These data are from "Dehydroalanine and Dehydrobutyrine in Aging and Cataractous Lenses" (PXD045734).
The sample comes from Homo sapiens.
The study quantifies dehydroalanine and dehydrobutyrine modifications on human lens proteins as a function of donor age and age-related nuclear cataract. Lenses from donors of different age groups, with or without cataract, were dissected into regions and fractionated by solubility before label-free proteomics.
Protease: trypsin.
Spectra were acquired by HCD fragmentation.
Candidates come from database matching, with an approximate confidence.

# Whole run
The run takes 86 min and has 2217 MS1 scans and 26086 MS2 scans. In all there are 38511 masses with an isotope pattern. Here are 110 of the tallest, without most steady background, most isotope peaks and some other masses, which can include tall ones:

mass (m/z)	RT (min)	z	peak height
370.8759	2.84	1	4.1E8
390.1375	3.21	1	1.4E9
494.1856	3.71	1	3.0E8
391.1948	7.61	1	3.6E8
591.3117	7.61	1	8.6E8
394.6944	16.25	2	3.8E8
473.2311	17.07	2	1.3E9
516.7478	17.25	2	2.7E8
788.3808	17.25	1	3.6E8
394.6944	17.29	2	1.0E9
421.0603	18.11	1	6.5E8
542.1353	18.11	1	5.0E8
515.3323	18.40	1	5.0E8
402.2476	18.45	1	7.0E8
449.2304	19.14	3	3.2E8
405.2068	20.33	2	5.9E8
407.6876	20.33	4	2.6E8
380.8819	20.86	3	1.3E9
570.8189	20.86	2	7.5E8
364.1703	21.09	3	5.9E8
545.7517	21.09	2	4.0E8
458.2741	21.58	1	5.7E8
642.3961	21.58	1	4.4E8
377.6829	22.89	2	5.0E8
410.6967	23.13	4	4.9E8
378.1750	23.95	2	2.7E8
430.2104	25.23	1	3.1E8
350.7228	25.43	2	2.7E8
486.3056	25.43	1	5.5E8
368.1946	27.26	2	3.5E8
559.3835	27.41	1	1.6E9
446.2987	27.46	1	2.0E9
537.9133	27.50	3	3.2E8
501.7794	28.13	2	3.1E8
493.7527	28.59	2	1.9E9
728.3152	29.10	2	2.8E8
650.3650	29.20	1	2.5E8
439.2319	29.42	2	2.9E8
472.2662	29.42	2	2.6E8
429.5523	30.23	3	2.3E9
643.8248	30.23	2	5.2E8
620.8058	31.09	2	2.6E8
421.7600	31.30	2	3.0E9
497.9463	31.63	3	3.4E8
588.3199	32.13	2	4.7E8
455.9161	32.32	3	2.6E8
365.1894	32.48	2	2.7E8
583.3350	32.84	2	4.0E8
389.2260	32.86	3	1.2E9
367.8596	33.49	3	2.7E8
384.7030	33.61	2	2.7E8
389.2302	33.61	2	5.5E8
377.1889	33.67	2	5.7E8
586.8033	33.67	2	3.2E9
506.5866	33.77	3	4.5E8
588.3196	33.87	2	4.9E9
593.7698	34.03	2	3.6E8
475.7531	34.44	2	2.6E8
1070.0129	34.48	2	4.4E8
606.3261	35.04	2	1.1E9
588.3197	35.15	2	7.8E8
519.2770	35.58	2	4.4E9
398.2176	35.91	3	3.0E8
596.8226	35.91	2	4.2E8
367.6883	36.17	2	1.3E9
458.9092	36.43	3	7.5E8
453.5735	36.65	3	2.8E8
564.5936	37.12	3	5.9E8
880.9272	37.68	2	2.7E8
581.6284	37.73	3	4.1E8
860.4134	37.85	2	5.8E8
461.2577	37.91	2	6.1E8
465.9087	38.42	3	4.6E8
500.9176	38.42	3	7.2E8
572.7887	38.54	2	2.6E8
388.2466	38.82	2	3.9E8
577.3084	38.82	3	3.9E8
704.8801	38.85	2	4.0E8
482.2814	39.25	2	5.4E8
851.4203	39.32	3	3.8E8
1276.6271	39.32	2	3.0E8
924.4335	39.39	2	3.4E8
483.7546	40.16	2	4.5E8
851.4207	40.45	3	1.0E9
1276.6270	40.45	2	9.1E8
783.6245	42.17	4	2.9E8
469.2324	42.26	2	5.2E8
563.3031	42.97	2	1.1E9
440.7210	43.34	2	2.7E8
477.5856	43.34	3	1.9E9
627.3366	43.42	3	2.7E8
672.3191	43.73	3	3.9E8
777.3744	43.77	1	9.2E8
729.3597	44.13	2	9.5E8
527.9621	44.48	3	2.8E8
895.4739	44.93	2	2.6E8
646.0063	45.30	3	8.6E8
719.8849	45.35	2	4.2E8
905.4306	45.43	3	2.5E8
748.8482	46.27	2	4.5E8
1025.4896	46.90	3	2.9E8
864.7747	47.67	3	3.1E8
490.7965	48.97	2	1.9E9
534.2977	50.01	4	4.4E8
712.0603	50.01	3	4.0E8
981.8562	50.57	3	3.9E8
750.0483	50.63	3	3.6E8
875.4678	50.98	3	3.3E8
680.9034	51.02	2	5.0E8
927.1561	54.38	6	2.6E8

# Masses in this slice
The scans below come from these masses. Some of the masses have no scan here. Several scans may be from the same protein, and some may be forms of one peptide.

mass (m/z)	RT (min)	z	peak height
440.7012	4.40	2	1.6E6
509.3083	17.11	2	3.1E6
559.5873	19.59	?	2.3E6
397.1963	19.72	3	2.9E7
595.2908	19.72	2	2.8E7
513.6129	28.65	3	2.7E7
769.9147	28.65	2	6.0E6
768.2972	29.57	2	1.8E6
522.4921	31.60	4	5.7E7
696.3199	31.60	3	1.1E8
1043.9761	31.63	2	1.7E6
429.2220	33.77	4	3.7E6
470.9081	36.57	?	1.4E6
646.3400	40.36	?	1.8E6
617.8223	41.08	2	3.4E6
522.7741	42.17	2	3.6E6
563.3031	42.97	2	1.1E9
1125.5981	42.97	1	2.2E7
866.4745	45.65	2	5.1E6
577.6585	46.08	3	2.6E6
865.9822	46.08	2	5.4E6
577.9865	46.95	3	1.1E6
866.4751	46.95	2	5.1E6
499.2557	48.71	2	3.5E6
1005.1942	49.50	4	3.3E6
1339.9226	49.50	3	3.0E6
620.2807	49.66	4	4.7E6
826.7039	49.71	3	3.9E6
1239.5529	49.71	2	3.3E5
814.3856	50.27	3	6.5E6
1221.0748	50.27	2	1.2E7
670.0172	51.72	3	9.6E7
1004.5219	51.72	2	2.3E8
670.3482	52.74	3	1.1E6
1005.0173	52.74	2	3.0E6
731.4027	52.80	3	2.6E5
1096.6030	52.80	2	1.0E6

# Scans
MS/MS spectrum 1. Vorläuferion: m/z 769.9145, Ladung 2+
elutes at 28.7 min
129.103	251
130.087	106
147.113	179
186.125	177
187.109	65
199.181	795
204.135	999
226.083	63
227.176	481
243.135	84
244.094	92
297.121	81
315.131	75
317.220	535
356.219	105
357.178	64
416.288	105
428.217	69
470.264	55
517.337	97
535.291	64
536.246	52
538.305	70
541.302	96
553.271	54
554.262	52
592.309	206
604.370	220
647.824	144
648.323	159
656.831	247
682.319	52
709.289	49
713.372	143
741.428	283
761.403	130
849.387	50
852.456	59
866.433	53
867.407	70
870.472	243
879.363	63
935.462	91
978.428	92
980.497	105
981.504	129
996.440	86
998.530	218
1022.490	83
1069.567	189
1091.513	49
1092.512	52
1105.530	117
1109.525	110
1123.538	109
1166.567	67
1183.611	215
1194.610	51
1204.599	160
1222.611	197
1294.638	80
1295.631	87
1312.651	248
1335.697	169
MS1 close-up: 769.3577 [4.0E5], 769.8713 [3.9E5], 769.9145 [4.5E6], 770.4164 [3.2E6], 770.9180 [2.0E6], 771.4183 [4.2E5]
Assigned peaks: y1 +K 147.11; y2 +G 204.14; y3 +I 317.22; y4 +V 416.29; y5 +T 517.34; y6 +S 604.37; y7 +H 741.43; y8 +E 870.47; y9 +Q 998.53; y10 +A 1069.57; y10(2+) 535.29; y11 +N 1183.61; y11(2+) 592.31; y12 +E 1312.65; y12(2+) 656.83; y13(2+) +L 713.37; b2 +LL 227.18; b3 +E 356.22; b4 +N 470.26; b5 +A 541.30; b8 +QEH 935.46; b9 +S 1022.49; b10 +T 1123.54; b11 +V 1222.61; b12 +I 1335.70; y1-18 129.10; y1-17 130.09; y2-18 186.13; y2-17 187.11; y8-18 852.46; y9-17 981.50; y12-18 1294.64; y12-17 1295.63; y12-18(2+) 647.82; y12-17(2+) 648.32; b10-18 1105.53; b10-18(2+) 553.27; b11-18 1204.60; a2 199.18; a11 1194.61; precursor-17(2+) 761.40; internal-EN-18 226.08; internal-LE 243.14; internal-EN 244.09; internal-ENA-18 297.12; internal-ENA 315.13; internal-LEN 357.18; internal-LENA 428.22
Call: LLENAQEHSTVIGK - 99%

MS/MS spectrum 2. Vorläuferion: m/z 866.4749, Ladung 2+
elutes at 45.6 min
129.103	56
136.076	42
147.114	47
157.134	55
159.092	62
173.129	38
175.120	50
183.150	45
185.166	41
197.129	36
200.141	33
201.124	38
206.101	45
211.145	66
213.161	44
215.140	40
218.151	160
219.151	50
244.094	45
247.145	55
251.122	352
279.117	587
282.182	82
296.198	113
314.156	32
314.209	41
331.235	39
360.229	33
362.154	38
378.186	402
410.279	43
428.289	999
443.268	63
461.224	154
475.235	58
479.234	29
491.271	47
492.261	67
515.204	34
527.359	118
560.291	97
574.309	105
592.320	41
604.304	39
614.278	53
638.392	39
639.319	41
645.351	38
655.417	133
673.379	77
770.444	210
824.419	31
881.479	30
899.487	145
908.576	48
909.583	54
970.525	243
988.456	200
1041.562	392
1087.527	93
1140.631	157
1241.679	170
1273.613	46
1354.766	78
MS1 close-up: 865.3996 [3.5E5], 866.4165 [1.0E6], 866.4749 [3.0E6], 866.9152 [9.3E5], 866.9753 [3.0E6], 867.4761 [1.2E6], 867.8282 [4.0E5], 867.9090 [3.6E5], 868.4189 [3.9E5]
Assigned peaks: y1 +K 147.11; y2 +A 218.15; y3 +L 331.24; y4 +P 428.29; y5 +V 527.36; y6 +Q 655.42; y7 +N(+0.98) 770.44; y8 +E 899.49; y9 +A 970.53; y10 +A 1041.56; y11 +V 1140.63; y12 +T 1241.68; y13 +L 1354.77; b2 +MF 279.12; b3 +V 378.19; b4 +L 491.27; b5 +T 592.32; y1-18 129.10; y2-18 200.14; y2-17 201.12; y3-17 314.21; y4-18 410.28; y6-17 638.39; y8-18 881.48; b5-18 574.31; b6-18 673.38; a2 251.12; internal-PL-28 183.15; internal-VL-28 185.17; internal-VP 197.13; internal-PL 211.15; internal-VL 213.16; internal-LT 215.14; internal-FV-28 219.15; internal-N(+0.98)Q 244.09; internal-FV 247.15; internal-PLA 282.18; internal-FVL 360.23
Call: MFVLTVAAEN(+0.98)QVPLAK - 98%

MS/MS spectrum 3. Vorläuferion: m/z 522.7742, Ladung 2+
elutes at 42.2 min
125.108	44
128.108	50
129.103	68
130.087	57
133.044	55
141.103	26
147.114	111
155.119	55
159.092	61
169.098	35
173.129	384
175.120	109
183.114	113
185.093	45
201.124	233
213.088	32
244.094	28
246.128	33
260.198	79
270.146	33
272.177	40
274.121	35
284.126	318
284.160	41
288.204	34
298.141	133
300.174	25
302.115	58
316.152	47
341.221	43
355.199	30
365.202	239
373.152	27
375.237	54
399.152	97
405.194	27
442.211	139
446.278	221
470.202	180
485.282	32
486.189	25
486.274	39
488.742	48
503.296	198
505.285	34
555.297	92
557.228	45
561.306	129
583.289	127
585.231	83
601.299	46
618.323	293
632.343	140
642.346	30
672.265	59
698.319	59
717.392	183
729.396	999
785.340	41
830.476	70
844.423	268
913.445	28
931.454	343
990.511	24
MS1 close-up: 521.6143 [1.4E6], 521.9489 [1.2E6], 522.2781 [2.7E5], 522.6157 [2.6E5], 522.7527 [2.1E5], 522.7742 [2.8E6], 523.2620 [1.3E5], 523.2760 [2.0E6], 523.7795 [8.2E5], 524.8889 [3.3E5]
Assigned peaks: y1 +K 147.11; y2 +L 260.20; y3 +W 446.28; y4 +N(+0.98) 561.31; y5 +A 632.34; y6 +P 729.40; y6(2+) 365.20; y7 +D 844.42; y8 +S 931.45; b2 +LS 201.12; b3 +D 316.15; y1-18 129.10; y1-17 130.09; y8-18 913.45; b2-18 183.11; b3-18 298.14; a2 173.13; internal-PA-28 141.10; internal-PA 169.10; internal-DP-28 185.09; internal-DP 213.09; internal-WL-28 272.18; internal-N(+0.98)W-28 274.12; internal-DPA 284.13; internal-WL 300.17; internal-N(+0.98)W 302.12; internal-AN(+0.98)W 373.15; internal-DPAN(+0.98) 399.15; internal-PAN(+0.98)W 470.20; internal-PAN(+0.98)WL 583.29; imm W 159.09
Call: LSDPAN(+0.98)WLK - 99%

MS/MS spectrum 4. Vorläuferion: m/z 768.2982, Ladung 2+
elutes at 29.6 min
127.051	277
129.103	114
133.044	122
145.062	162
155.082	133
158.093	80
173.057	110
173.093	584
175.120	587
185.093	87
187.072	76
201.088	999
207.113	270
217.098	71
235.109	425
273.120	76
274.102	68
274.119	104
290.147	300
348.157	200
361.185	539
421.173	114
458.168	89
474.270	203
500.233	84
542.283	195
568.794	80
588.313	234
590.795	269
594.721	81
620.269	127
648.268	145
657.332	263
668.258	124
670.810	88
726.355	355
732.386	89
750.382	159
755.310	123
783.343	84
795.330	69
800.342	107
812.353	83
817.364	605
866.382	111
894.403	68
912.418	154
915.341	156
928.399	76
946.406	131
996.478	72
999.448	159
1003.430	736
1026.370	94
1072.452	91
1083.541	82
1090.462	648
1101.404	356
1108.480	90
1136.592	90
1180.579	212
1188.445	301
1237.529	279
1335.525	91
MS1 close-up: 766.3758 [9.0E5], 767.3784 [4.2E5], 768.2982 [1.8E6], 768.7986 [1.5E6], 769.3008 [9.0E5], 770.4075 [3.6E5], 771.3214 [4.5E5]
Assigned peaks: y1 +R 175.12; y2 +D 290.15; y3 +A 361.19; y4 +L 474.27; y5 +N 588.31; y6 +S(+79.97) 755.31; y7 +C(+57.02) 915.34; y9 +GE 1101.40; y10 +S 1188.45; y10(2+) 594.72; y11(2+) +F 668.26; b2 +AE 201.09; b3 +F 348.16; y1-17 158.09; y2-17 273.12; y6-98 657.33; y7-98 817.36; y8-98 946.41; y8-18 1026.37; y9-98 1003.43; y10-98 1090.46; y11-98 1237.53; a2 173.09; internal-SG-18 127.05; internal-SG 145.06; internal-GE 187.07; internal-FS-28 207.11; internal-FS-18 217.10; internal-FS 235.11; internal-SGE 274.10; internal-EFSG 421.17; imm C(cam) 133.04
Call: AEFSGEC(+57.02)S(+79.97)NLADR - 99%

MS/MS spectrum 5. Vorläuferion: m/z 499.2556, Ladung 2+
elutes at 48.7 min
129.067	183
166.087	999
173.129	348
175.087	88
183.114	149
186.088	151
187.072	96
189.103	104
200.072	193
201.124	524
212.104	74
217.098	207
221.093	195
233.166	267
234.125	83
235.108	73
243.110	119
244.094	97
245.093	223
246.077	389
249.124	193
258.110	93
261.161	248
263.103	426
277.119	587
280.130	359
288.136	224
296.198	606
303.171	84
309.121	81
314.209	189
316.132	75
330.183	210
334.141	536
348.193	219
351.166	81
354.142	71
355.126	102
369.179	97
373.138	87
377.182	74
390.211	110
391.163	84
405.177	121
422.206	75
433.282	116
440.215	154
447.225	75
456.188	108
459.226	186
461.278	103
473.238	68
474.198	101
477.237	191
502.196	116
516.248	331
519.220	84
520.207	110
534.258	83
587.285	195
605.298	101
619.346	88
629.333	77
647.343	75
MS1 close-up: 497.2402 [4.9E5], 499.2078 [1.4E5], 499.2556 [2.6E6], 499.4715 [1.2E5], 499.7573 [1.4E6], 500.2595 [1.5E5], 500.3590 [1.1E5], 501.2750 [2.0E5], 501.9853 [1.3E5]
Assigned peaks: y1 +F 166.09; y2 +N 280.13; y3 +A 351.17; b2 +IS 201.12; b3 +L 314.21; b4 +F 461.28; b6 +EG 647.34; y2-17 263.10; y3-17 334.14; y4-17 391.16; y5-18 519.22; y5-17 520.21; b2-18 183.11; b3-18 296.20; b6-18 629.33; a2 173.13; a4 433.28; a6 619.35; internal-GAN 243.11; internal-EGA 258.11; internal-SLF-18 330.18; internal-SLF 348.19; internal-FEGA 405.18; internal-LFEG 447.23; internal-SLFE 477.24
Call: ISLFEGANF - 99%

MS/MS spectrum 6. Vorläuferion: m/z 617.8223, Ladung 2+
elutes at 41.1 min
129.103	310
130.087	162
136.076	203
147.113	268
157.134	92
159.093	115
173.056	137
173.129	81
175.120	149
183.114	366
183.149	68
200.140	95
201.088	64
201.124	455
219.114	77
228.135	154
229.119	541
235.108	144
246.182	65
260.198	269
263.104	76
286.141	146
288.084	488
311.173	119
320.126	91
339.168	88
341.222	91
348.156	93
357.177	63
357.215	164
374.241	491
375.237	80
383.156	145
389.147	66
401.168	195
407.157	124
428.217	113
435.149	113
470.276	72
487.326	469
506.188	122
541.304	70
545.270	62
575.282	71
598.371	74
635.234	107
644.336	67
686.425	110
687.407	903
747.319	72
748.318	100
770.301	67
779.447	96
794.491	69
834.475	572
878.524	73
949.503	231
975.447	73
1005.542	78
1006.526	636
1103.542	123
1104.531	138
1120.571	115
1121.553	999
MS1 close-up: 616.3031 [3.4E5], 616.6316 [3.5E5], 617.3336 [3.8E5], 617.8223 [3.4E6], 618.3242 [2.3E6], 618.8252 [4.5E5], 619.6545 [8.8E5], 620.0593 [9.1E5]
Assigned peaks: y1 +K 147.11; y2 +L 260.20; y3 +N 374.24; y4 +L 487.33; y6 +AQ(+0.98) 687.41; y7 +F 834.48; y8 +D 949.50; y9 +G 1006.53; y10 +N(+0.98) 1121.55; b2 +LN(+0.98) 229.12; b3 +G 286.14; b4 +D 401.17; b7 +FAQ(+0.98) 748.32; b9 +LN 975.45; y1-18 129.10; y1-17 130.09; y3-17 357.22; y10-18 1103.54; y10-17 1104.53; b4-18 383.16; a2 201.12; internal-N(+0.98)G 173.06; internal-LN-28 200.14; internal-AQ(+0.98) 201.09; internal-FA 219.11; internal-LN 228.14; internal-DF-28 235.11; internal-DF 263.10; internal-N(+0.98)GD 288.08; internal-GDF 320.13; internal-LNL 341.22; internal-FAQ(+0.98) 348.16; internal-Q(+0.98)LN 357.18; internal-AQ(+0.98)LN 428.22
Call: LN(+0.98)GDFAQ(+0.98)LNLK - 98%

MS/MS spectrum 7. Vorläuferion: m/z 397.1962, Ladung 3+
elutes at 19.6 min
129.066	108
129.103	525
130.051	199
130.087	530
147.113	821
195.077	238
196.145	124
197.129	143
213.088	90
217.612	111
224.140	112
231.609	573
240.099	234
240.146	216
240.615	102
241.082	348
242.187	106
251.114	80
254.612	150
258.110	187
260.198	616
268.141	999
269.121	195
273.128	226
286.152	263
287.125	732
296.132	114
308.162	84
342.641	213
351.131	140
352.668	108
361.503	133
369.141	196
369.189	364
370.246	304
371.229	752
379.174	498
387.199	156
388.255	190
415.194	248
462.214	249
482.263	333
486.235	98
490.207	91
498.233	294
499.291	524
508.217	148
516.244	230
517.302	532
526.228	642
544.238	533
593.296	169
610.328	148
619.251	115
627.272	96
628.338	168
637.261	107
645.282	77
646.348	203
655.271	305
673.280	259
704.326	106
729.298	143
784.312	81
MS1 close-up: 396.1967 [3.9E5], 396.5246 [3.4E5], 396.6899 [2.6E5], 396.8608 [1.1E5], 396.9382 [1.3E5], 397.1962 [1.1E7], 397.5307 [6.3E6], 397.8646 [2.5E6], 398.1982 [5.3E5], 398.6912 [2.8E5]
Assigned peaks: y1 +K 147.11; y2 +L 260.20; y3 +Q 388.26; y4 +E 517.30; y5 +E 646.35; b2 +ER 286.15; b3 +E 415.19; b4 +E 544.24; b5 +E 673.28; y1-18 129.10; y1-17 130.09; y2-18 242.19; y3-18 370.25; y3-17 371.23; y4-18 499.29; y5-18 628.34; b2-18 268.14; b4-18 526.23; b5-18 655.27; b6-18 784.31; a3 387.20; a4 516.24; a5 645.28; internal-EQ-18 240.10; internal-EQ 258.11
Call: EREEEEQLK - 99%

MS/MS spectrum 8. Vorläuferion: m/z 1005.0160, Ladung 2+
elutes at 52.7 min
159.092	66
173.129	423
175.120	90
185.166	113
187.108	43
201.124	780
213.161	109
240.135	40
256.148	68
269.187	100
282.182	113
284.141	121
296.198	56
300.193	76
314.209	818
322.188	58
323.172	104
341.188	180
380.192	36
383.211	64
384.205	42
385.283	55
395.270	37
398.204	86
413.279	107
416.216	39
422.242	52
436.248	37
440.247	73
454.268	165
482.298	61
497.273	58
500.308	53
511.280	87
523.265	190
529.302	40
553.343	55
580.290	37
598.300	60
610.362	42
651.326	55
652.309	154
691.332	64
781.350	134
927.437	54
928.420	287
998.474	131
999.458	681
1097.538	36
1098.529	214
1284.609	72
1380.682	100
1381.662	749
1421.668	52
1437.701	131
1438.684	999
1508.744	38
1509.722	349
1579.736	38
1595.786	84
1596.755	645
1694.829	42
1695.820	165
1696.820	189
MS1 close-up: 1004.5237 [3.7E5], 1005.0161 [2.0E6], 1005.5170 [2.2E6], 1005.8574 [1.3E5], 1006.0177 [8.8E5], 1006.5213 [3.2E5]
Assigned peaks: y1 +R 175.12; y2 +F 322.19; y4 +SN 523.27; y5 +Q(+0.98) 652.31; y6 +E 781.35; y7 +F 928.42; y8 +A 999.46; y9 +V 1098.53; y10 +W 1284.61; y11 +P 1381.66; y11(2+) 691.33; y12 +G 1438.68; y13 +A 1509.72; y14 +S 1596.76; y15 +V 1695.82; b2 +SI 201.12; b3 +I 314.21; b4 +V 413.28; b5 +S 500.31; y12-17 1421.67; y14-17 1579.74; b3-18 296.20; b4-18 395.27; b5-18 482.30; b6-18 553.34; b7-18 610.36; a2 173.13; a4 385.28; internal-IV-28 185.17; internal-VS 187.11; internal-IV 213.16; internal-PW-28 256.15; internal-IVS-18 282.18; internal-PW 284.14; internal-IVS 300.19; internal-PWV 383.21; imm W 159.09; y15 13C 1696.82
Call: SIIVSAGPWVAFEQ(+0.98)SNFR - 98%

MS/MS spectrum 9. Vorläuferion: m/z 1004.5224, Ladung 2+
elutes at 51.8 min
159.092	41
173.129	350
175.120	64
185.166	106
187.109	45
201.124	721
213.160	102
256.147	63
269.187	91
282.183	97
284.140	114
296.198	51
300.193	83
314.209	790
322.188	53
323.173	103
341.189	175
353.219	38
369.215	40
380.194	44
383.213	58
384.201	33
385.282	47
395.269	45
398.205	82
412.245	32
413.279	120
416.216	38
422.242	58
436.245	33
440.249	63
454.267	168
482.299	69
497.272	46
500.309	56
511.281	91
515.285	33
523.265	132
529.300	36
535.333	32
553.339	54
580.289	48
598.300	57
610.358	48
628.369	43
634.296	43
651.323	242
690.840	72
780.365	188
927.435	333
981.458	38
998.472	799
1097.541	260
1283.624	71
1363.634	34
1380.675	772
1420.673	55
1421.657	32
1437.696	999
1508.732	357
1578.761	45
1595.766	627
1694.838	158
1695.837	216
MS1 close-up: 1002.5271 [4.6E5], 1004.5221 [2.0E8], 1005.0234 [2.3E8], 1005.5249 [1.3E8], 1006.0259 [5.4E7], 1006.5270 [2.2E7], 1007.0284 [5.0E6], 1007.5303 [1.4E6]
Compared with scan 8, this peptide measures about 0.99 Da lighter. The peaks in common include that scan's b2, b3, b4, b5, y1, y2 and y4. Moved by the same mass: that scan's y5 to 651.32, y6 to 780.37, y7 to 927.44, y8 to 998.47, y9 to 1097.54.
Assigned peaks: y1 +R 175.12; y2 +F 322.19; y4 +SN 523.27; y5 +Q 651.32; y6 +E 780.37; y7 +F 927.44; y8 +A 998.47; y9 +V 1097.54; y10 +W 1283.62; y11 +P 1380.68; y11(2+) 690.84; y12 +G 1437.70; y13 +A 1508.73; y14 +S 1595.77; y15 +V 1694.84; b2 +SI 201.12; b3 +I 314.21; b4 +V 413.28; b5 +S 500.31; b7 +AG 628.37; y5-17 634.30; y12-17 1420.67; b3-18 296.20; b4-18 395.27; b5-18 482.30; b6-18 553.34; b7-18 610.36; a2 173.13; a4 385.28; internal-IV-28 185.17; internal-VS 187.11; internal-IV 213.16; internal-PW-28 256.15; internal-IVS-18 282.18; internal-PW 284.14; internal-IVS 300.19; imm W 159.09; y15 13C 1695.84
Call: SIIVSAGPWVAFEQSNFR - 99%

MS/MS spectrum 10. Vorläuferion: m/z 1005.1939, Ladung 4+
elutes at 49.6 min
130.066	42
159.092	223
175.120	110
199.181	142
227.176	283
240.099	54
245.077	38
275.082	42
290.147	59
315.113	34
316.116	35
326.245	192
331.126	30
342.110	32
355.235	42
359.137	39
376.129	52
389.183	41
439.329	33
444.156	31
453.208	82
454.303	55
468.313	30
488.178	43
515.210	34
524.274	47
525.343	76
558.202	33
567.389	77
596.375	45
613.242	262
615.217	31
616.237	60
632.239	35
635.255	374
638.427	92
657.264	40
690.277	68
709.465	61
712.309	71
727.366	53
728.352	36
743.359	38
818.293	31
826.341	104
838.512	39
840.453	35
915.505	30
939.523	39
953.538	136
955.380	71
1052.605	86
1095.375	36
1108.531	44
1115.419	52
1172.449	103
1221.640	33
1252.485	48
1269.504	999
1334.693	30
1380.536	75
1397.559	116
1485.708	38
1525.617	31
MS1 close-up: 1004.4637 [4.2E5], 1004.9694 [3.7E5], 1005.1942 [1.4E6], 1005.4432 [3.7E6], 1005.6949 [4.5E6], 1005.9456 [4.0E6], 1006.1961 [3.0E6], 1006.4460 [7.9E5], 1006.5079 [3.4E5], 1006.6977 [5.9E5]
Assigned peaks: y1 +R 175.12; y2 +D 290.15; y3 +Y 453.21; y4 +C(+57.02) 613.24; y5 +V 712.31; y8 +C(+57.02)EN 1115.42; y9 +G 1172.45; y10 +P 1269.50; y10(2+) 635.26; y11 +Q 1397.56; y12 +Q 1525.62; b2 +IL 227.18; b3 +V 326.25; b4 +L 439.33; b6 +GA 567.39; b7 +A 638.43; b8 +A 709.47; b9 +E 838.51; b10 +D 953.54; b11 +V 1052.61; y10-17 1252.49; y11-17 1380.54; y11-18(2+) 690.28; a2 199.18; internal-ED 245.08; internal-C(+57.02)N 275.08; internal-PGC(+57.02) 315.11; internal-AED 316.12; internal-QSD 331.13; internal-WGD 359.14; internal-TC(+57.02)N 376.13; internal-PGC(+57.02)E 444.16; internal-WGDE 488.18; internal-PGC(+57.02)EN 558.20; internal-PGC(+57.02)ENV 657.26; imm W 159.09
Call: ILVLGAAAEDVWGDEQSDFTC(+57.02)NTQQPGC(+57.02)ENVC(+57.02)YDR - 99%

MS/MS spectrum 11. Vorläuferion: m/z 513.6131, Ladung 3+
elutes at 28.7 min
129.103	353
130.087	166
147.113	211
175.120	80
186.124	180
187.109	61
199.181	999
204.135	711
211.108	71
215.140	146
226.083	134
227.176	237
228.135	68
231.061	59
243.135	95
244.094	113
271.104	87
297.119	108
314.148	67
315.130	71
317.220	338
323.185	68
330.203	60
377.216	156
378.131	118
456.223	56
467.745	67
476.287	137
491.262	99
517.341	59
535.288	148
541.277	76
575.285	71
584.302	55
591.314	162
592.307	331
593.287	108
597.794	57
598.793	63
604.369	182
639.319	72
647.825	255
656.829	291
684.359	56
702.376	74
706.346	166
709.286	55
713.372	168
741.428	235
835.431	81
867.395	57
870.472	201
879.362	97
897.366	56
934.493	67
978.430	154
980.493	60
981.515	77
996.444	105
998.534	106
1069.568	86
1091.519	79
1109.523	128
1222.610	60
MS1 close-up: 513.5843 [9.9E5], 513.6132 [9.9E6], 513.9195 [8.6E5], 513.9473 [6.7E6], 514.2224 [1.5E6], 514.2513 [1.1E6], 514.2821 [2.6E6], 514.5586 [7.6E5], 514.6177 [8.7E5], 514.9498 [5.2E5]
Same neutral mass as scan 1, at another charge and at about the same time. Shared peaks include that scan's y7, y8, y9, y10, y10(2+), y11(2+), y12(2+) and y13(2+).
Assigned peaks: y1 +K 147.11; y2 +G 204.14; y3 +I 317.22; y5 +TV 517.34; y6 +S 604.37; y7 +H 741.43; y8 +E 870.47; y9 +Q 998.53; y10 +A 1069.57; y10(2+) 535.29; y11(2+) +N 592.31; y12(2+) +E 656.83; y13(2+) +L 713.37; b2 +LL 227.18; b11 1222.61; y1-18 129.10; y1-17 130.09; y2-18 186.12; y2-17 187.11; y12-18(2+) 647.83; a2 199.18; internal-LE-28 215.14; internal-EN-18 226.08; internal-LE 243.14; internal-EN 244.09; internal-ENA-18 297.12; internal-NAQ 314.15; internal-ENA 315.13
Call: LLENAQEHSTVIGK - 99%

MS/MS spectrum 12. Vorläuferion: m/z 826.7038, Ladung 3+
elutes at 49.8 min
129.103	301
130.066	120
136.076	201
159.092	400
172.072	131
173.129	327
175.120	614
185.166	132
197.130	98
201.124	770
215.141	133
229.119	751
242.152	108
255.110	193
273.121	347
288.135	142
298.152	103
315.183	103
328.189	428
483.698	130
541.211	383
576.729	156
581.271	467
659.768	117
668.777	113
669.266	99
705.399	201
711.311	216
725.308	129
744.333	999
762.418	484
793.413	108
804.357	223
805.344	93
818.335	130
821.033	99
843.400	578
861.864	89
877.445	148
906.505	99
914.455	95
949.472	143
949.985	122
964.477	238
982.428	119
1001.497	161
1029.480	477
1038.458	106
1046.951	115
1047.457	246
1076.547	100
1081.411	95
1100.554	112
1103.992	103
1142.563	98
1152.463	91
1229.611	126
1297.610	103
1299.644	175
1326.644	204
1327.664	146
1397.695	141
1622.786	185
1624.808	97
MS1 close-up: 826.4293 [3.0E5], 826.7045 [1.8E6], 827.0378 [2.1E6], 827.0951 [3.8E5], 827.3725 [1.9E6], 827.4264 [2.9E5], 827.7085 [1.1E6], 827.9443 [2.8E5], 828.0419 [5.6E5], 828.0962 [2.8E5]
Assigned peaks: y1 +R 175.12; y5 581.27; y6 +Y 744.33; y7 +V 843.40; y8 +W 1029.48; y9 +L 1142.56; y10 +S 1229.61; y11 +P 1326.64; y12 +A 1397.70; y15(2+) +GDD(+37.95) 861.86; y17(2+) +IQ 982.43; y18(2+) +E 1046.95; b2 +GN 172.07; b3 +T 273.12; b10 1081.41; b11 +A 1152.46; b3-18 255.11; precursor-17(3+) 821.03; imm Y 136.08; imm W 159.09; y18(2+) 13C 1047.46
Call: GNTIEIQGDDAPSLWVYGFSDR with a calcium ion in place of two protons (+37.947 Da); the site is not settled - 90%

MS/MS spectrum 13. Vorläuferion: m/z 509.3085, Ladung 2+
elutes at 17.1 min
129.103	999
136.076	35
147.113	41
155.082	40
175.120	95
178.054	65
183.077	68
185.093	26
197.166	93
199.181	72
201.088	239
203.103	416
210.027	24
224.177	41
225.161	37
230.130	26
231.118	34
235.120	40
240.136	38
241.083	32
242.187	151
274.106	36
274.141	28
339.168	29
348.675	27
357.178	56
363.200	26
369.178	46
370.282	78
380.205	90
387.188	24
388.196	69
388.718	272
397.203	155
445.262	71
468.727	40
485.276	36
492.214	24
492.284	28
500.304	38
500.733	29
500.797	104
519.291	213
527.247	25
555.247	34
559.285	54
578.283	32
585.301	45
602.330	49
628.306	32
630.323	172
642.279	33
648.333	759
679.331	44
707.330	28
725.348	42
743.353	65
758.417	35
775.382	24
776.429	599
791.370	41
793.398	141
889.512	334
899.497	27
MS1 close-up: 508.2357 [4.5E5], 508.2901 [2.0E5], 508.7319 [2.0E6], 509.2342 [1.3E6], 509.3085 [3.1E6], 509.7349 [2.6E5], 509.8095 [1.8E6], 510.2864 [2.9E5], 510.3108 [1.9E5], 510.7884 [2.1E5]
Assigned peaks: y1 +R 175.12; y3 +TS 363.20; y5 +GV 519.29; y6 +Q(+0.98) 648.33; y7 +K 776.43; y7(2+) 388.72; y8 +L 889.51; y8(2+) 445.26; b2 +KL 242.19; b3 +K 370.28; y6-18 630.32; y7-18 758.42; y7-17(2+) 380.21; b2-18 224.18; b2-17 225.16; precursor-18(2+) 500.30; precursor-17(2+) 500.80; internal-Q(+0.98)GVT 387.19
Call: KLKQ(+0.98)GVTSR - 99%

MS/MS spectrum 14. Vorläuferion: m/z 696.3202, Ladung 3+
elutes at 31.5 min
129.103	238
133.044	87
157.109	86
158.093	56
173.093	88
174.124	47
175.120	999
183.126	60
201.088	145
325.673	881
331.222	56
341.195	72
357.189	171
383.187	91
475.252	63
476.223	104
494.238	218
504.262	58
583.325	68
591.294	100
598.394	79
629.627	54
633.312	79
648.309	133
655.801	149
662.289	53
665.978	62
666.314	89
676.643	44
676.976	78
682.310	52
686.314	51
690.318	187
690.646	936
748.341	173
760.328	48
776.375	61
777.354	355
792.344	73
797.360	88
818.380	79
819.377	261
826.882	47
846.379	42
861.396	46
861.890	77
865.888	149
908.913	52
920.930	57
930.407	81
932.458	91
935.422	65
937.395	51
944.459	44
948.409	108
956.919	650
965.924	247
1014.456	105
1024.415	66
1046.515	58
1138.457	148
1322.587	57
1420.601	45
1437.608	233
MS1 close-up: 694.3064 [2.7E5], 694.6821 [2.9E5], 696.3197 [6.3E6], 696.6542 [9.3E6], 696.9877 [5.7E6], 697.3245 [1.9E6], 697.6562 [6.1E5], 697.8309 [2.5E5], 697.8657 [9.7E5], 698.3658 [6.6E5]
Assigned peaks: y1 +R 175.12; y4 +GFD 494.24; y5(2+) +R 325.67; y6(2+) +D 383.19; y8(2+) +LA 475.25; y11(2+) +C(+57.02)SN 655.80; y14(2+) +SGE 792.34; y15(2+) +F 865.89; y16(2+) +E 930.41; y17(2+) +A 965.92; b3 +RAE 357.19; b4 +F 504.26; b5 +S 591.29; b6 +G 648.31; b7 +E 777.35; b8 +C(+57.02) 937.40; b9 +S 1024.42; b10 +N 1138.46; b12 +LA 1322.59; b13 +D 1437.61; b14(2+) +R 797.36; b17(2+) +GFD 956.92; y1-18 157.11; y1-17 158.09; y4-18 476.22; y5-17 633.31; y6-17 748.34; y7-17 819.38; y8-17 932.46; y9-17 1046.52; b7-17 760.33; b17-17(2+) 948.41; precursor-18(3+) 690.32; precursor-17(3+) 690.65; internal-AE-28 173.09; internal-AE 201.09; imm C(cam) 133.04
Call: RAEFSGEC(+57.02)SNLADRGFDR - 99%

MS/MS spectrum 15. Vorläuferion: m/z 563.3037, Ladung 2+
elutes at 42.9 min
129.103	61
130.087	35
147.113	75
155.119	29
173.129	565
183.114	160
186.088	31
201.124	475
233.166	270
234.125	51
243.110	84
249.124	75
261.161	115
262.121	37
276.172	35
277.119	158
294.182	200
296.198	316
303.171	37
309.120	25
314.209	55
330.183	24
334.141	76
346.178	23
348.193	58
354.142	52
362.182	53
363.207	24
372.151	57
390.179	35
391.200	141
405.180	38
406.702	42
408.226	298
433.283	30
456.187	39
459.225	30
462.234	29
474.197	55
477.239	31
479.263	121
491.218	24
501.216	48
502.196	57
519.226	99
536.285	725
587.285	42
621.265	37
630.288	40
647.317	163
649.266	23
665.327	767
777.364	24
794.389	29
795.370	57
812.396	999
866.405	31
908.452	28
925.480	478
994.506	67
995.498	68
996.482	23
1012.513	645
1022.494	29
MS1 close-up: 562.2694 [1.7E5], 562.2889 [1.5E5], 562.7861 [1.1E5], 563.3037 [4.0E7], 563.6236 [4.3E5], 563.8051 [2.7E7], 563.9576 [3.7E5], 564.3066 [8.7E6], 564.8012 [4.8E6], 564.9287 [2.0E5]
Relative to scan 5, this peptide measures about 128.10 Da heavier. Recurring here: scan 5's b2 and b3. Shifted by that mass: scan 5's y1 to 294.18 (y2 here), y2 to 408.23 (y3 here), y3 to 479.26 (y4 here).
Assigned peaks: y1 +K 147.11; y2 +F 294.18; y3 +N 408.23; y4 +A 479.26; y5 +G 536.29; y6 +E 665.33; y7 +F 812.40; y7(2+) 406.70; y8 +L 925.48; y9 +S 1012.51; b2 +IS 201.12; b3 +L 314.21; y1-18 129.10; y1-17 130.09; y2-18 276.17; y3-17 391.20; y4-17 462.23; y6-18 647.32; y7-18 794.39; y7-17 795.37; y8-17 908.45; y9-18 994.51; b2-18 183.11; b3-18 296.20; a2 173.13; internal-AN 186.09; internal-LF-28 233.17; internal-NF-28 234.13; internal-GAN 243.11; internal-FE-28 249.12; internal-LF 261.16; internal-NF 262.12; internal-FE 277.12; internal-SLF-18 330.18; internal-FEG 334.14; internal-SLF 348.19; internal-EGAN 372.15; internal-GANF 390.18; internal-FEGA 405.18; internal-SLFE 477.24
Call: ISLFEGANFK - 99%

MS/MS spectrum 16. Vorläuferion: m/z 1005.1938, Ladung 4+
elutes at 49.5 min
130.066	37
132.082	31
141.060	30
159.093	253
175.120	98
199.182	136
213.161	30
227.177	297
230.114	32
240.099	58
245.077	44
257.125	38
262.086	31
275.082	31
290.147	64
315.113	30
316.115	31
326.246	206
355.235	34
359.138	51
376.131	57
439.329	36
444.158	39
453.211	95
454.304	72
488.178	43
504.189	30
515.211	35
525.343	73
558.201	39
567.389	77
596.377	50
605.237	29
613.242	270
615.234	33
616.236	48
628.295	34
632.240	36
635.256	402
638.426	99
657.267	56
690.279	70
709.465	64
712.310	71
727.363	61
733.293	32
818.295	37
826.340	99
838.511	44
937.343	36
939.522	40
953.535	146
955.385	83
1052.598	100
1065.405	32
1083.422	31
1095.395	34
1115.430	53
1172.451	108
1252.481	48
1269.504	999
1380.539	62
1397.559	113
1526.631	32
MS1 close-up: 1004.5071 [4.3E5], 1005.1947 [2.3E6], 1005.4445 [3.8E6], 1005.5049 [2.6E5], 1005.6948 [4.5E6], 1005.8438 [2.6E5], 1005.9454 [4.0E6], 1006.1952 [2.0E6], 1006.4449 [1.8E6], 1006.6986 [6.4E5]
Same precursor as scan 10 and at about the same time. Recurring here: scan 10's y3, y4, y5, y8, y9, y10, y10(2+) and y11.
Assigned peaks: y1 +R 175.12; y2 +D 290.15; y3 +Y 453.21; y4 +C(+57.02) 613.24; y5 +V 712.31; y8 +C(+57.02)EN 1115.43; y9 +G 1172.45; y10 +P 1269.50; y10(2+) 635.26; y11 +Q 1397.56; b2 +IL 227.18; b3 +V 326.25; b4 +L 439.33; b6 +GA 567.39; b7 +A 638.43; b8 +A 709.47; b9 +E 838.51; b10 +D 953.54; b11 +V 1052.60; y10-17 1252.48; y11-17 1380.54; y11-18(2+) 690.28; a2 199.18; internal-LV 213.16; internal-TQ 230.11; internal-ED 245.08; internal-QQ 257.13; internal-TC(+57.02) 262.09; internal-C(+57.02)N 275.08; internal-PGC(+57.02) 315.11; internal-AED 316.12; internal-WGD 359.14; internal-TC(+57.02)N 376.13; internal-PGC(+57.02)E 444.16; internal-WGDE 488.18; internal-C(+57.02)NTQ 504.19; internal-PGC(+57.02)EN 558.20; internal-PGC(+57.02)ENV 657.27; imm W 159.09
Call: ILVLGAAAEDVWGDEQSDFTC(+57.02)NTQQPGC(+57.02)ENVC(+57.02)YDR - 99%

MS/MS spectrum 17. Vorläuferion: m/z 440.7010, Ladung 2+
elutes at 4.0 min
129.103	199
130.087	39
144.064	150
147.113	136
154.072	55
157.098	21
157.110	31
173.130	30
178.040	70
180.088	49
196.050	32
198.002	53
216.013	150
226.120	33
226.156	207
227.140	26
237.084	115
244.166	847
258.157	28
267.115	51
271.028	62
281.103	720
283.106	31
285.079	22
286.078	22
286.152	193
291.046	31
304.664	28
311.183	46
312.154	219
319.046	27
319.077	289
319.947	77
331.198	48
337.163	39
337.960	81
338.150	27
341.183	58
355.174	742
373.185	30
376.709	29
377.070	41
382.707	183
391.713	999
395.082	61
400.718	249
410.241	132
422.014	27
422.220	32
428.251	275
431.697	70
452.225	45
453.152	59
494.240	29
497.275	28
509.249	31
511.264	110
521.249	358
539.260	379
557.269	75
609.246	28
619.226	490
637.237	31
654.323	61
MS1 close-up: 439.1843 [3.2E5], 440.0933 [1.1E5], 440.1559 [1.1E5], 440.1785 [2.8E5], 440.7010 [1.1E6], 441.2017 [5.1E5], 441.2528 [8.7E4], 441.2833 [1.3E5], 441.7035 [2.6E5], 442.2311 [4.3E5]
Assigned peaks: y1 +K 147.11; y2 +P 244.17; y3 +S 331.20; y4 +P 428.25; b2 +RE 286.15; b3 +S(+79.97) 453.15; b5 +PS 637.24; y1-18 129.10; y1-17 130.09; y2-18 226.16; y2-17 227.14; y4-18 410.24; y5-98 497.28; b3-98 355.17; b4-98 452.23; b5-98 539.26; b5-18 619.23; a2 258.16; precursor-98(2+) 391.71; precursor-18(2+) 431.70
Call: RES(+79.97)PSPK - 99%

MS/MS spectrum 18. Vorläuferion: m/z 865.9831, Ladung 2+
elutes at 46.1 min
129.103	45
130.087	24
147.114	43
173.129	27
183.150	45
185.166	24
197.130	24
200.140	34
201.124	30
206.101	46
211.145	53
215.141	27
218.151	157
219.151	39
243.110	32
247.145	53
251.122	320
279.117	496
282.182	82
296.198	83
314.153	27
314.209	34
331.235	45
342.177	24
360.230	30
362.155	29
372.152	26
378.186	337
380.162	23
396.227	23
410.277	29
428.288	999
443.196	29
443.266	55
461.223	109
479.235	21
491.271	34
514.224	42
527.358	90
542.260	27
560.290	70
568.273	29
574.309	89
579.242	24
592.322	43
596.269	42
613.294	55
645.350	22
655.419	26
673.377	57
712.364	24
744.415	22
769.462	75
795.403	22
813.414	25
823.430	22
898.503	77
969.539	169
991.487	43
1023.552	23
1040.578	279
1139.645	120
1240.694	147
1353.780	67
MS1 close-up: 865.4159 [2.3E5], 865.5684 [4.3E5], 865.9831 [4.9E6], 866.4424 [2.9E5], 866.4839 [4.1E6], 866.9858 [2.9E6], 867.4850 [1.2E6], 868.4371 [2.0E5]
Relative to scan 2, this peptide measures about 0.98 Da lighter. The peaks in common include that scan's b4, b5, y1, y2, y3, y4, y5 and y6. Shifted by that mass: that scan's y7 to 769.46, y8 to 898.50, y9 to 969.54, y10 to 1040.58, y11 to 1139.65.
Assigned peaks: y1 +K 147.11; y2 +A 218.15; y3 +L 331.24; y4 +P 428.29; y5 +V 527.36; y6 +Q 655.42; y7 +N 769.46; y8 +E 898.50; y9 +A 969.54; y10 +A 1040.58; y11 +V 1139.65; y12 +T 1240.69; y13 +L 1353.78; b2 +MF 279.12; b3 +V 378.19; b4 +L 491.27; b5 +T 592.32; y1-18 129.10; y1-17 130.09; y2-18 200.14; y2-17 201.12; y3-17 314.21; y4-18 410.28; y10-17 1023.55; b5-18 574.31; b6-18 673.38; b7-18 744.42; a2 251.12; internal-PL-28 183.15; internal-VP 197.13; internal-PL 211.15; internal-LT 215.14; internal-FV-28 219.15; internal-NQ 243.11; internal-FV 247.15; internal-PLA 282.18; internal-NQV 342.18; internal-FVL 360.23; internal-ENQ 372.15
Call: MFVLTVAAENQVPLAK - 99%

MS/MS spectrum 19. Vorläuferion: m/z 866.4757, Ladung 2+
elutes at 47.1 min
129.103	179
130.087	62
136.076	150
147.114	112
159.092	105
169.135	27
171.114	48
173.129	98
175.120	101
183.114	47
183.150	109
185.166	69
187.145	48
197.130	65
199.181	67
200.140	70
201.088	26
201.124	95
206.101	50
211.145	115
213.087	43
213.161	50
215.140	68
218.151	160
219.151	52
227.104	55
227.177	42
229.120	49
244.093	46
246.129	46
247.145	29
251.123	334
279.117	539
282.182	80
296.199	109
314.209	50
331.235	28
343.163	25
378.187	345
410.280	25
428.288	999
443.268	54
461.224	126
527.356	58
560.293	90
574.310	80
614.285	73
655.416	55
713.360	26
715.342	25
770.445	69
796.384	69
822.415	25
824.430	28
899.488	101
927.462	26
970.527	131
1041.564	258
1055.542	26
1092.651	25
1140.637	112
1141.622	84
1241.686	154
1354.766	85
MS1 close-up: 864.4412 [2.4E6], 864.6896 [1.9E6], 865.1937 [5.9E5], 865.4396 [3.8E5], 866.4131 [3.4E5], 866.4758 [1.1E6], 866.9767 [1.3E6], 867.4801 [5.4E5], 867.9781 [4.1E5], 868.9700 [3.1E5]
Same precursor as scan 2. Recurring here: that scan's y6, y7, y8, y9, y10, y11, y12 and y13.
Assigned peaks: y1 +K 147.11; y2 +A 218.15; y3 +L 331.24; y4 +P 428.29; y5 +V 527.36; y6 +Q 655.42; y7 +N(+0.98) 770.45; y8 +E 899.49; y9 +A 970.53; y10 +A 1041.56; y11 +V 1140.64; y12 +T 1241.69; y13 +L 1354.77; b2 +MF 279.12; b3 +V 378.19; y1-18 129.10; y1-17 130.09; y2-18 200.14; y2-17 201.12; y3-17 314.21; y4-18 410.28; b5-18 574.31; a2 251.12; internal-VP-28 169.14; internal-VA 171.11; internal-PL-28 183.15; internal-VL-28 185.17; internal-LT-28 187.15; internal-VP 197.13; internal-AE 201.09; internal-PL 211.15; internal-VL 213.16; internal-LT 215.14; internal-FV-28 219.15; internal-N(+0.98)Q 244.09; internal-FV 247.15; internal-PLA 282.18; internal-N(+0.98)QV 343.16
Call: MFVLTVAAEN(+0.98)QVPLAK - 95%

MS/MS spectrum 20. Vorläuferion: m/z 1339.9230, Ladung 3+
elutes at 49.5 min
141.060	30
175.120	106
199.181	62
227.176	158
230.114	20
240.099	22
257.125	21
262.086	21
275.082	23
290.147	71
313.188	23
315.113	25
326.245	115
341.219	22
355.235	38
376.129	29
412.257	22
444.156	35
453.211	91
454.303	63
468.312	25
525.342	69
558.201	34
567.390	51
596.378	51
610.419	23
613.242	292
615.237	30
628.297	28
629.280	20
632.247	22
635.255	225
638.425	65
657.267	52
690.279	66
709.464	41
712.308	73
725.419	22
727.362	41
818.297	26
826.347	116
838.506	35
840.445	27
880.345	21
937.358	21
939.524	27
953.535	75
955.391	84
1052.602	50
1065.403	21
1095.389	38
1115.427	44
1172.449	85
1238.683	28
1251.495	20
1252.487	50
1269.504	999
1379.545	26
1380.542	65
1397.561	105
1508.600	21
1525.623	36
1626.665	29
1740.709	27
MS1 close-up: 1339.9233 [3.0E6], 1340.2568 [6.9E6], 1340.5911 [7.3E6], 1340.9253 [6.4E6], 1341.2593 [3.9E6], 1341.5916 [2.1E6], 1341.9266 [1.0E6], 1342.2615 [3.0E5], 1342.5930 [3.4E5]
Same neutral mass as scan 10, at another charge and at about the same time. The peaks in common include that scan's y4, y5, y8, y9, y10, y10(2+), y11 and y12.
Assigned peaks: y1 +R 175.12; y2 +D 290.15; y3 +Y 453.21; y4 +C(+57.02) 613.24; y5 +V 712.31; y6 +N 826.35; y7 +E 955.39; y8 +C(+57.02) 1115.43; y9 +G 1172.45; y10 +P 1269.50; y10(2+) 635.26; y11 +Q 1397.56; y12 +Q 1525.62; y13 +T 1626.67; y14 +N 1740.71; b2 +IL 227.18; b3 +V 326.25; b6 +LGA 567.39; b7 +A 638.43; b8 +A 709.46; b9 +E 838.51; b10 +D 953.54; b11 +V 1052.60; b12 +W 1238.68; y10-18 1251.50; y10-17 1252.49; y11-18 1379.55; y11-17 1380.54; y11-18(2+) 690.28; y12-17 1508.60; a2 199.18; internal-TQ 230.11; internal-QQ 257.13; internal-TC(+57.02) 262.09; internal-C(+57.02)N 275.08; internal-LGAA 313.19; internal-PGC(+57.02) 315.11; internal-VLGA 341.22; internal-TC(+57.02)N 376.13; internal-PGC(+57.02)E 444.16; internal-PGC(+57.02)EN 558.20; internal-PGC(+57.02)ENV 657.27
Call: ILVLGAAAEDVWGDEQSDFTC(+57.02)NTQQPGC(+57.02)ENVC(+57.02)YDR - 99%

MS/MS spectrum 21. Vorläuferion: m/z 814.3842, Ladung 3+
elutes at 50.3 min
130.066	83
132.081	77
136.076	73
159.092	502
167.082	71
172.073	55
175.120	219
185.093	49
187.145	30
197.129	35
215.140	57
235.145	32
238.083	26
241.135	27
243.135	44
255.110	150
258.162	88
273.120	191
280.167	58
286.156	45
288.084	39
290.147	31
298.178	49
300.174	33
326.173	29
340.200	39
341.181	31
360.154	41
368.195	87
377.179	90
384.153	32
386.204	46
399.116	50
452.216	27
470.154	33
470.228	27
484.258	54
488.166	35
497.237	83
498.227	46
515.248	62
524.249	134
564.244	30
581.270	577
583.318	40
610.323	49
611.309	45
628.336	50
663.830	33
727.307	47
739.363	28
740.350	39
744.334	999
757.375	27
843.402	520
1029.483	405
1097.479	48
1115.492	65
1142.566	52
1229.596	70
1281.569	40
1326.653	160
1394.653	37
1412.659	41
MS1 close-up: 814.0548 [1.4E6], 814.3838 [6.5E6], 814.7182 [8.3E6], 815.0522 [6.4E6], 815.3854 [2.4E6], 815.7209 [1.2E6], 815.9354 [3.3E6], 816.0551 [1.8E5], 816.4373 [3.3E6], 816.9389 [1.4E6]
Relative to scan 12, the neutral mass is about 36.96 Da lighter. Recurring here: that scan's y1, y5, y6, y7, y8, y9, y10 and y11. Shifted by that mass: that scan's b11 to 1115.49.
Assigned peaks: y1 +R 175.12; y2 +D 290.15; y3 +S 377.18; y4 +F 524.25; y5 +G 581.27; y6 +Y 744.33; y7 +V 843.40; y8 +W 1029.48; y9 +L 1142.57; y10 +S 1229.60; y11 +P 1326.65; y11(2+) 663.83; b2 +GN 172.07; b3 +T 273.12; b4 +I 386.20; b5 +E 515.25; b6 +I 628.34; b7 +Q(+0.98) 757.38; b11 1115.49; b14 +PSL 1412.66; y3-17 360.15; y5-17 564.24; y6-17 727.31; b3-18 255.11; b4-18 368.20; b5-18 497.24; b6-18 610.32; b6-17 611.31; b7-18 739.36; b7-17 740.35; b11-18 1097.48; b13-18 1281.57; b14-18 1394.65; internal-PS-18 167.08; internal-PS 185.09; internal-TI-28 187.15; internal-TI-18 197.13; internal-TI 215.14; internal-IE 243.14; internal-WV-28 258.16; internal-PSL-18 280.17; internal-WV 286.16; internal-GDD 288.08; internal-PSL 298.18; internal-LW 300.17; internal-PSLW 484.26; imm Y 136.08; imm W 159.09
Call: GNTIEIQ(+0.98)GDDAPSLWVYGFSDR - 99%

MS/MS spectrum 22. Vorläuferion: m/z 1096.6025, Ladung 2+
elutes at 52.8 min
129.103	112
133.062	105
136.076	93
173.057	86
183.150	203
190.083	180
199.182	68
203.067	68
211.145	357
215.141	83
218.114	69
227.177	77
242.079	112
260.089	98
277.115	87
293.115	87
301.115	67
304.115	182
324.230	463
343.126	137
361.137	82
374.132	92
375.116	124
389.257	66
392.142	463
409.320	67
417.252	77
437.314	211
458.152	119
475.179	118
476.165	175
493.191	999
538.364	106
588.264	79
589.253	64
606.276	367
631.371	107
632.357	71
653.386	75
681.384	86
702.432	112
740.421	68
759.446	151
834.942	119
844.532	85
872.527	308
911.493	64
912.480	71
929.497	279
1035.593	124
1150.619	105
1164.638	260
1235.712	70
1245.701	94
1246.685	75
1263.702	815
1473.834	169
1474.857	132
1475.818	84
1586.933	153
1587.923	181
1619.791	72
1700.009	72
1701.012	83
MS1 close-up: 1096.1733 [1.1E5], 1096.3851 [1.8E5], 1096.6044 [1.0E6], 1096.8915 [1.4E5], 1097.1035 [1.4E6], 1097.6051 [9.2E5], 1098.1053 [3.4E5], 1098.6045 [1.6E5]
Assigned peaks: y1 +N 133.06; y2 +G 190.08; y3 +S 277.12; y4 +D 392.14; y5 +T 493.19; y6 +I 606.28; y9 +PII 929.50; b3 +IKF 389.26; b7 759.45; b8 +I 872.53; b9 +Y 1035.59; b10 +E 1164.64; b11 +V 1263.70; b11(2+) 632.36; b13 +PI 1473.83; b14 +I 1586.93; b15 +I 1700.01; y2-17 173.06; y3-17 260.09; y4-18 374.13; y4-17 375.12; y5-18 475.18; y5-17 476.17; y6-18 588.26; y6-17 589.25; y9-18 911.49; b11-18 1245.70; b11-17 1246.69; a8 844.53; a11 1235.71; internal-PI-28 183.15; internal-II-28 199.18; internal-DS 203.07; internal-PI 211.15; internal-IT 215.14; internal-II 227.18; internal-YE 293.12; internal-TDS 304.12; internal-PII 324.23; internal-TDSG 361.14; internal-PIII 437.31; internal-PIIIT 538.36; internal-PIIITD 653.39; imm Y 136.08; b14 13C 1587.92; b15 13C 1701.01
Call: IKFLEAGIYEVPIIITDSGN - 99%

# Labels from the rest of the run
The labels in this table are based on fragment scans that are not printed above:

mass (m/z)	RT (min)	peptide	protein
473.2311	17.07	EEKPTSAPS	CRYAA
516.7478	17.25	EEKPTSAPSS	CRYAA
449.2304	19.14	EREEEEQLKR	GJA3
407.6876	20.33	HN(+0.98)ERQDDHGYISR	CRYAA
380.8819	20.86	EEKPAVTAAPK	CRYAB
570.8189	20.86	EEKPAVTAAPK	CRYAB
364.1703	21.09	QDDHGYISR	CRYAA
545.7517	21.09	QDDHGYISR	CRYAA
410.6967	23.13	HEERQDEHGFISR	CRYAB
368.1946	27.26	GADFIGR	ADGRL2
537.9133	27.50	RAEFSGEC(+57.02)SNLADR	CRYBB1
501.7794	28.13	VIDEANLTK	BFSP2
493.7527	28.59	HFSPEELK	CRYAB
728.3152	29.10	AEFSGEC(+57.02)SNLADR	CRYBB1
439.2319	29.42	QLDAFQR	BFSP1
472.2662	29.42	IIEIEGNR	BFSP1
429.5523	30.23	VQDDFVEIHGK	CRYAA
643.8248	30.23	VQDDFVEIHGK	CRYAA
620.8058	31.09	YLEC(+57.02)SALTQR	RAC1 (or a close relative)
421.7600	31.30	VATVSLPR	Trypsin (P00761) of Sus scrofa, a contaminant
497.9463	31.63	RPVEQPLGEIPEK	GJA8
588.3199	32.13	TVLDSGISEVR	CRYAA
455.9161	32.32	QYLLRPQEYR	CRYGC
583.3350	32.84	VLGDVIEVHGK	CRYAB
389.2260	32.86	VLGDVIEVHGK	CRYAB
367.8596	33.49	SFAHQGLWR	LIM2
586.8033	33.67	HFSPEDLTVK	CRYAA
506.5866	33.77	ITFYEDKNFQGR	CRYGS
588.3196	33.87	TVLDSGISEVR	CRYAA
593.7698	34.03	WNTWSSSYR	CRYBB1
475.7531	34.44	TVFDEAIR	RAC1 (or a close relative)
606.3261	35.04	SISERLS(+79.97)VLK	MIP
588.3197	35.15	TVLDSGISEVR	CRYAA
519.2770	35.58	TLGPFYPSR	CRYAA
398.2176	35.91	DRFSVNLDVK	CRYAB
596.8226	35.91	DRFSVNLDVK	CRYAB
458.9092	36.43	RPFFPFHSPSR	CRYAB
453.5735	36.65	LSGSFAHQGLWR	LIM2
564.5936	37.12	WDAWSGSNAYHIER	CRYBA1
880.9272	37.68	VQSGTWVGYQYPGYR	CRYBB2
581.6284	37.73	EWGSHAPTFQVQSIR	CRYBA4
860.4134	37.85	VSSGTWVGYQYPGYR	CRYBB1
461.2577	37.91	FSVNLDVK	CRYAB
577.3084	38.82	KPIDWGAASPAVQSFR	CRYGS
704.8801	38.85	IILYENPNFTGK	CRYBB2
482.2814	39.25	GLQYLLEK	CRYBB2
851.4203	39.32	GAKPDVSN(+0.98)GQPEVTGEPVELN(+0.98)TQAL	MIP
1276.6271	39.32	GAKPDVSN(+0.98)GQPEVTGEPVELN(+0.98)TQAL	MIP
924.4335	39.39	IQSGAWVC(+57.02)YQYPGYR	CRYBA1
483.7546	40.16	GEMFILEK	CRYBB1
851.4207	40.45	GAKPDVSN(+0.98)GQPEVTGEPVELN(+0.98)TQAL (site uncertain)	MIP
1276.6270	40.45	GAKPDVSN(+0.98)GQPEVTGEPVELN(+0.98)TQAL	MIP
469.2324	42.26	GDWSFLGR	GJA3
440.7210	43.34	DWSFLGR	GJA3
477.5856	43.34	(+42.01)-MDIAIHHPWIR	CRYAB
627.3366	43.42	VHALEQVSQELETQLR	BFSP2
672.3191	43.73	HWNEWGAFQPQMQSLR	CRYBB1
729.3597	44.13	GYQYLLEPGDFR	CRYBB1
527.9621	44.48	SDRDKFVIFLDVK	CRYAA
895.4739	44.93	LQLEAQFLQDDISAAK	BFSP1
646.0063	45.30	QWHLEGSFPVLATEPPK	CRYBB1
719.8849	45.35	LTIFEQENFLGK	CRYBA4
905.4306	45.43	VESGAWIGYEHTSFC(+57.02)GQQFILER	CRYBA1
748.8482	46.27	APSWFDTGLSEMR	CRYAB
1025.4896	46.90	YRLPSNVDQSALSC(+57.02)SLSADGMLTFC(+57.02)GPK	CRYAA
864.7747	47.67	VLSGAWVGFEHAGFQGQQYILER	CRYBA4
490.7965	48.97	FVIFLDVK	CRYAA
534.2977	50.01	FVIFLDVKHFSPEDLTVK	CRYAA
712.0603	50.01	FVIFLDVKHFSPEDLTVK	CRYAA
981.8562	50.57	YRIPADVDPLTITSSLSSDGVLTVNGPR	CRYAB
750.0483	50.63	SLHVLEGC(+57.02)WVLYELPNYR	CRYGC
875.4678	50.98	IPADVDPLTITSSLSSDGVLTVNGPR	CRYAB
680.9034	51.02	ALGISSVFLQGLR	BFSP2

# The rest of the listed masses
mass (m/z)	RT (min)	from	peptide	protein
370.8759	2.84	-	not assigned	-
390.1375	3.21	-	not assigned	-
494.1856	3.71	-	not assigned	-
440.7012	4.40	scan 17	RES(+79.97)PSPK	GJA3
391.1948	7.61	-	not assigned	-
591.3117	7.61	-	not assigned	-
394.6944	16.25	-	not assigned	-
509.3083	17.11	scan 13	KLKQ(+0.98)GVTSR	GJA3
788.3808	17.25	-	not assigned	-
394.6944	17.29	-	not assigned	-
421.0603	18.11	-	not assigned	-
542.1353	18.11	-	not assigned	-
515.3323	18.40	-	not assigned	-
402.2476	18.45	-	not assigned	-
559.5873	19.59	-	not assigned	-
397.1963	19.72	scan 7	EREEEEQLK	GJA3
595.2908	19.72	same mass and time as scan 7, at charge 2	EREEEEQLK	GJA3
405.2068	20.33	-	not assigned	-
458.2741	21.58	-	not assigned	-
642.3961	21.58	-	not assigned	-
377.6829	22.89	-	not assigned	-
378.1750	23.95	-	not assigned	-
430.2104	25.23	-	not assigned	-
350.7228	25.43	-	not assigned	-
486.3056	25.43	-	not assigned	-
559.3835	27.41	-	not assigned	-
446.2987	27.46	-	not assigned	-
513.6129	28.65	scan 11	LLENAQEHSTVIGK	GJA3
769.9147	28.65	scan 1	LLENAQEHSTVIGK	GJA3
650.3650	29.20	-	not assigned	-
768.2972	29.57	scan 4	AEFSGEC(+57.02)S(+79.97)NLADR	CRYBB1
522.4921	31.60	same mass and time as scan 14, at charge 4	RAEFSGEC(+57.02)SNLADRGFDR	CRYBB1
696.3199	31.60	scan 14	RAEFSGEC(+57.02)SNLADRGFDR	CRYBB1
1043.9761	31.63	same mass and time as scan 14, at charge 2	RAEFSGEC(+57.02)SNLADRGFDR	CRYBB1
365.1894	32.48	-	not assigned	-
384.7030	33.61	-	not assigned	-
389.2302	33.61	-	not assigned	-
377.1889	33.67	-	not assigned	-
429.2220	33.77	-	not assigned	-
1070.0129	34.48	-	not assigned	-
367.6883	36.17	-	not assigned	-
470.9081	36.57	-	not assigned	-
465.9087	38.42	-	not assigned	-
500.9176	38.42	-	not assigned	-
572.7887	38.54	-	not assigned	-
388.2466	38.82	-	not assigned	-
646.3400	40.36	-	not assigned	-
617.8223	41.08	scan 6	LN(+0.98)GDFAQ(+0.98)LNLK	CDH2
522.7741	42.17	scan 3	LSDPAN(+0.98)WLK	CDH2
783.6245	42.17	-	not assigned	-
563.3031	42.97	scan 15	ISLFEGANFK	CRYBB1
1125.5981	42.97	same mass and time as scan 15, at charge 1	ISLFEGANFK	CRYBB1
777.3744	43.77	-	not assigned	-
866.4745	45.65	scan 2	MFVLTVAAEN(+0.98)QVPLAK	CDH2
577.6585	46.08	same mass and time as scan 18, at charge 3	MFVLTVAAENQVPLAK	CDH2
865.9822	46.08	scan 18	MFVLTVAAENQVPLAK	CDH2
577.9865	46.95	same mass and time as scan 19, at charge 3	MFVLTVAAEN(+0.98)QVPLAK	CDH2
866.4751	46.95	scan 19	MFVLTVAAEN(+0.98)QVPLAK	CDH2
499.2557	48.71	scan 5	ISLFEGANF	CRYBB1
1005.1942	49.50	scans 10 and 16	ILVLGAAAEDVWGDEQSDFTC(+57.02)NTQQPGC(+57.02)ENVC(+57.02)YDR	GJA3
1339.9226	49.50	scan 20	ILVLGAAAEDVWGDEQSDFTC(+57.02)NTQQPGC(+57.02)ENVC(+57.02)YDR	GJA3
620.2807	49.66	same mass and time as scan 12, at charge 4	GNTIEIQGDDAPSLWVYGFSDR, carrying a calcium ion in place of two protons (+37.947 Da) at an undetermined site	CRYBB1
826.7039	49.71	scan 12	GNTIEIQGDDAPSLWVYGFSDR + a calcium ion in place of two protons (+37.947 Da) (site open)	CRYBB1
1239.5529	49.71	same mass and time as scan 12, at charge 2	GNTIEIQGDDAPSLWVYGFSDR + a calcium ion in place of two protons (+37.947 Da) (site open)	CRYBB1
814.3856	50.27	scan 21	GNTIEIQ(+0.98)GDDAPSLWVYGFSDR	CRYBB1
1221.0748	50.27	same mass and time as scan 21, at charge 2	GNTIEIQ(+0.98)GDDAPSLWVYGFSDR	CRYBB1
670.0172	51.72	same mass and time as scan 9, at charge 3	SIIVSAGPWVAFEQSNFR	CRYBB1
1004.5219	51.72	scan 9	SIIVSAGPWVAFEQSNFR	CRYBB1
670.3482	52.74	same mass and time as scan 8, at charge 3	SIIVSAGPWVAFEQ(+0.98)SNFR	CRYBB1
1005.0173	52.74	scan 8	SIIVSAGPWVAFEQ(+0.98)SNFR	CRYBB1
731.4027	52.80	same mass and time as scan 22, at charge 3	IKFLEAGIYEVPIIITDSGN	CDH2
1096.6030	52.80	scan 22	IKFLEAGIYEVPIIITDSGN	CDH2
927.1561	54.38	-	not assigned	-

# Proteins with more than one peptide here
- Scans 1, 7, 10, 11, 13, 16, 17 and 20: 5 peptides of Gap junction alpha-3 protein (GJA3, Q9Y6H8). These scans cover residues 10-23, 34-68, 108-123 and 229-237 of its 435 residues.
- Scans 2, 3, 6, 18, 19 and 22: 4 peptides of Cadherin-2 (CDH2, P19022). These scans cover residues 457-472, 537-545 and 657-687 of its 906 residues.
- Scans 4, 5, 8, 9, 12, 14, 15 and 21: 6 peptides of Beta-crystallin B1 (CRYBB1, P53674). These scans cover residues 73-90, 93-110 and 151-182 of its 252 residues.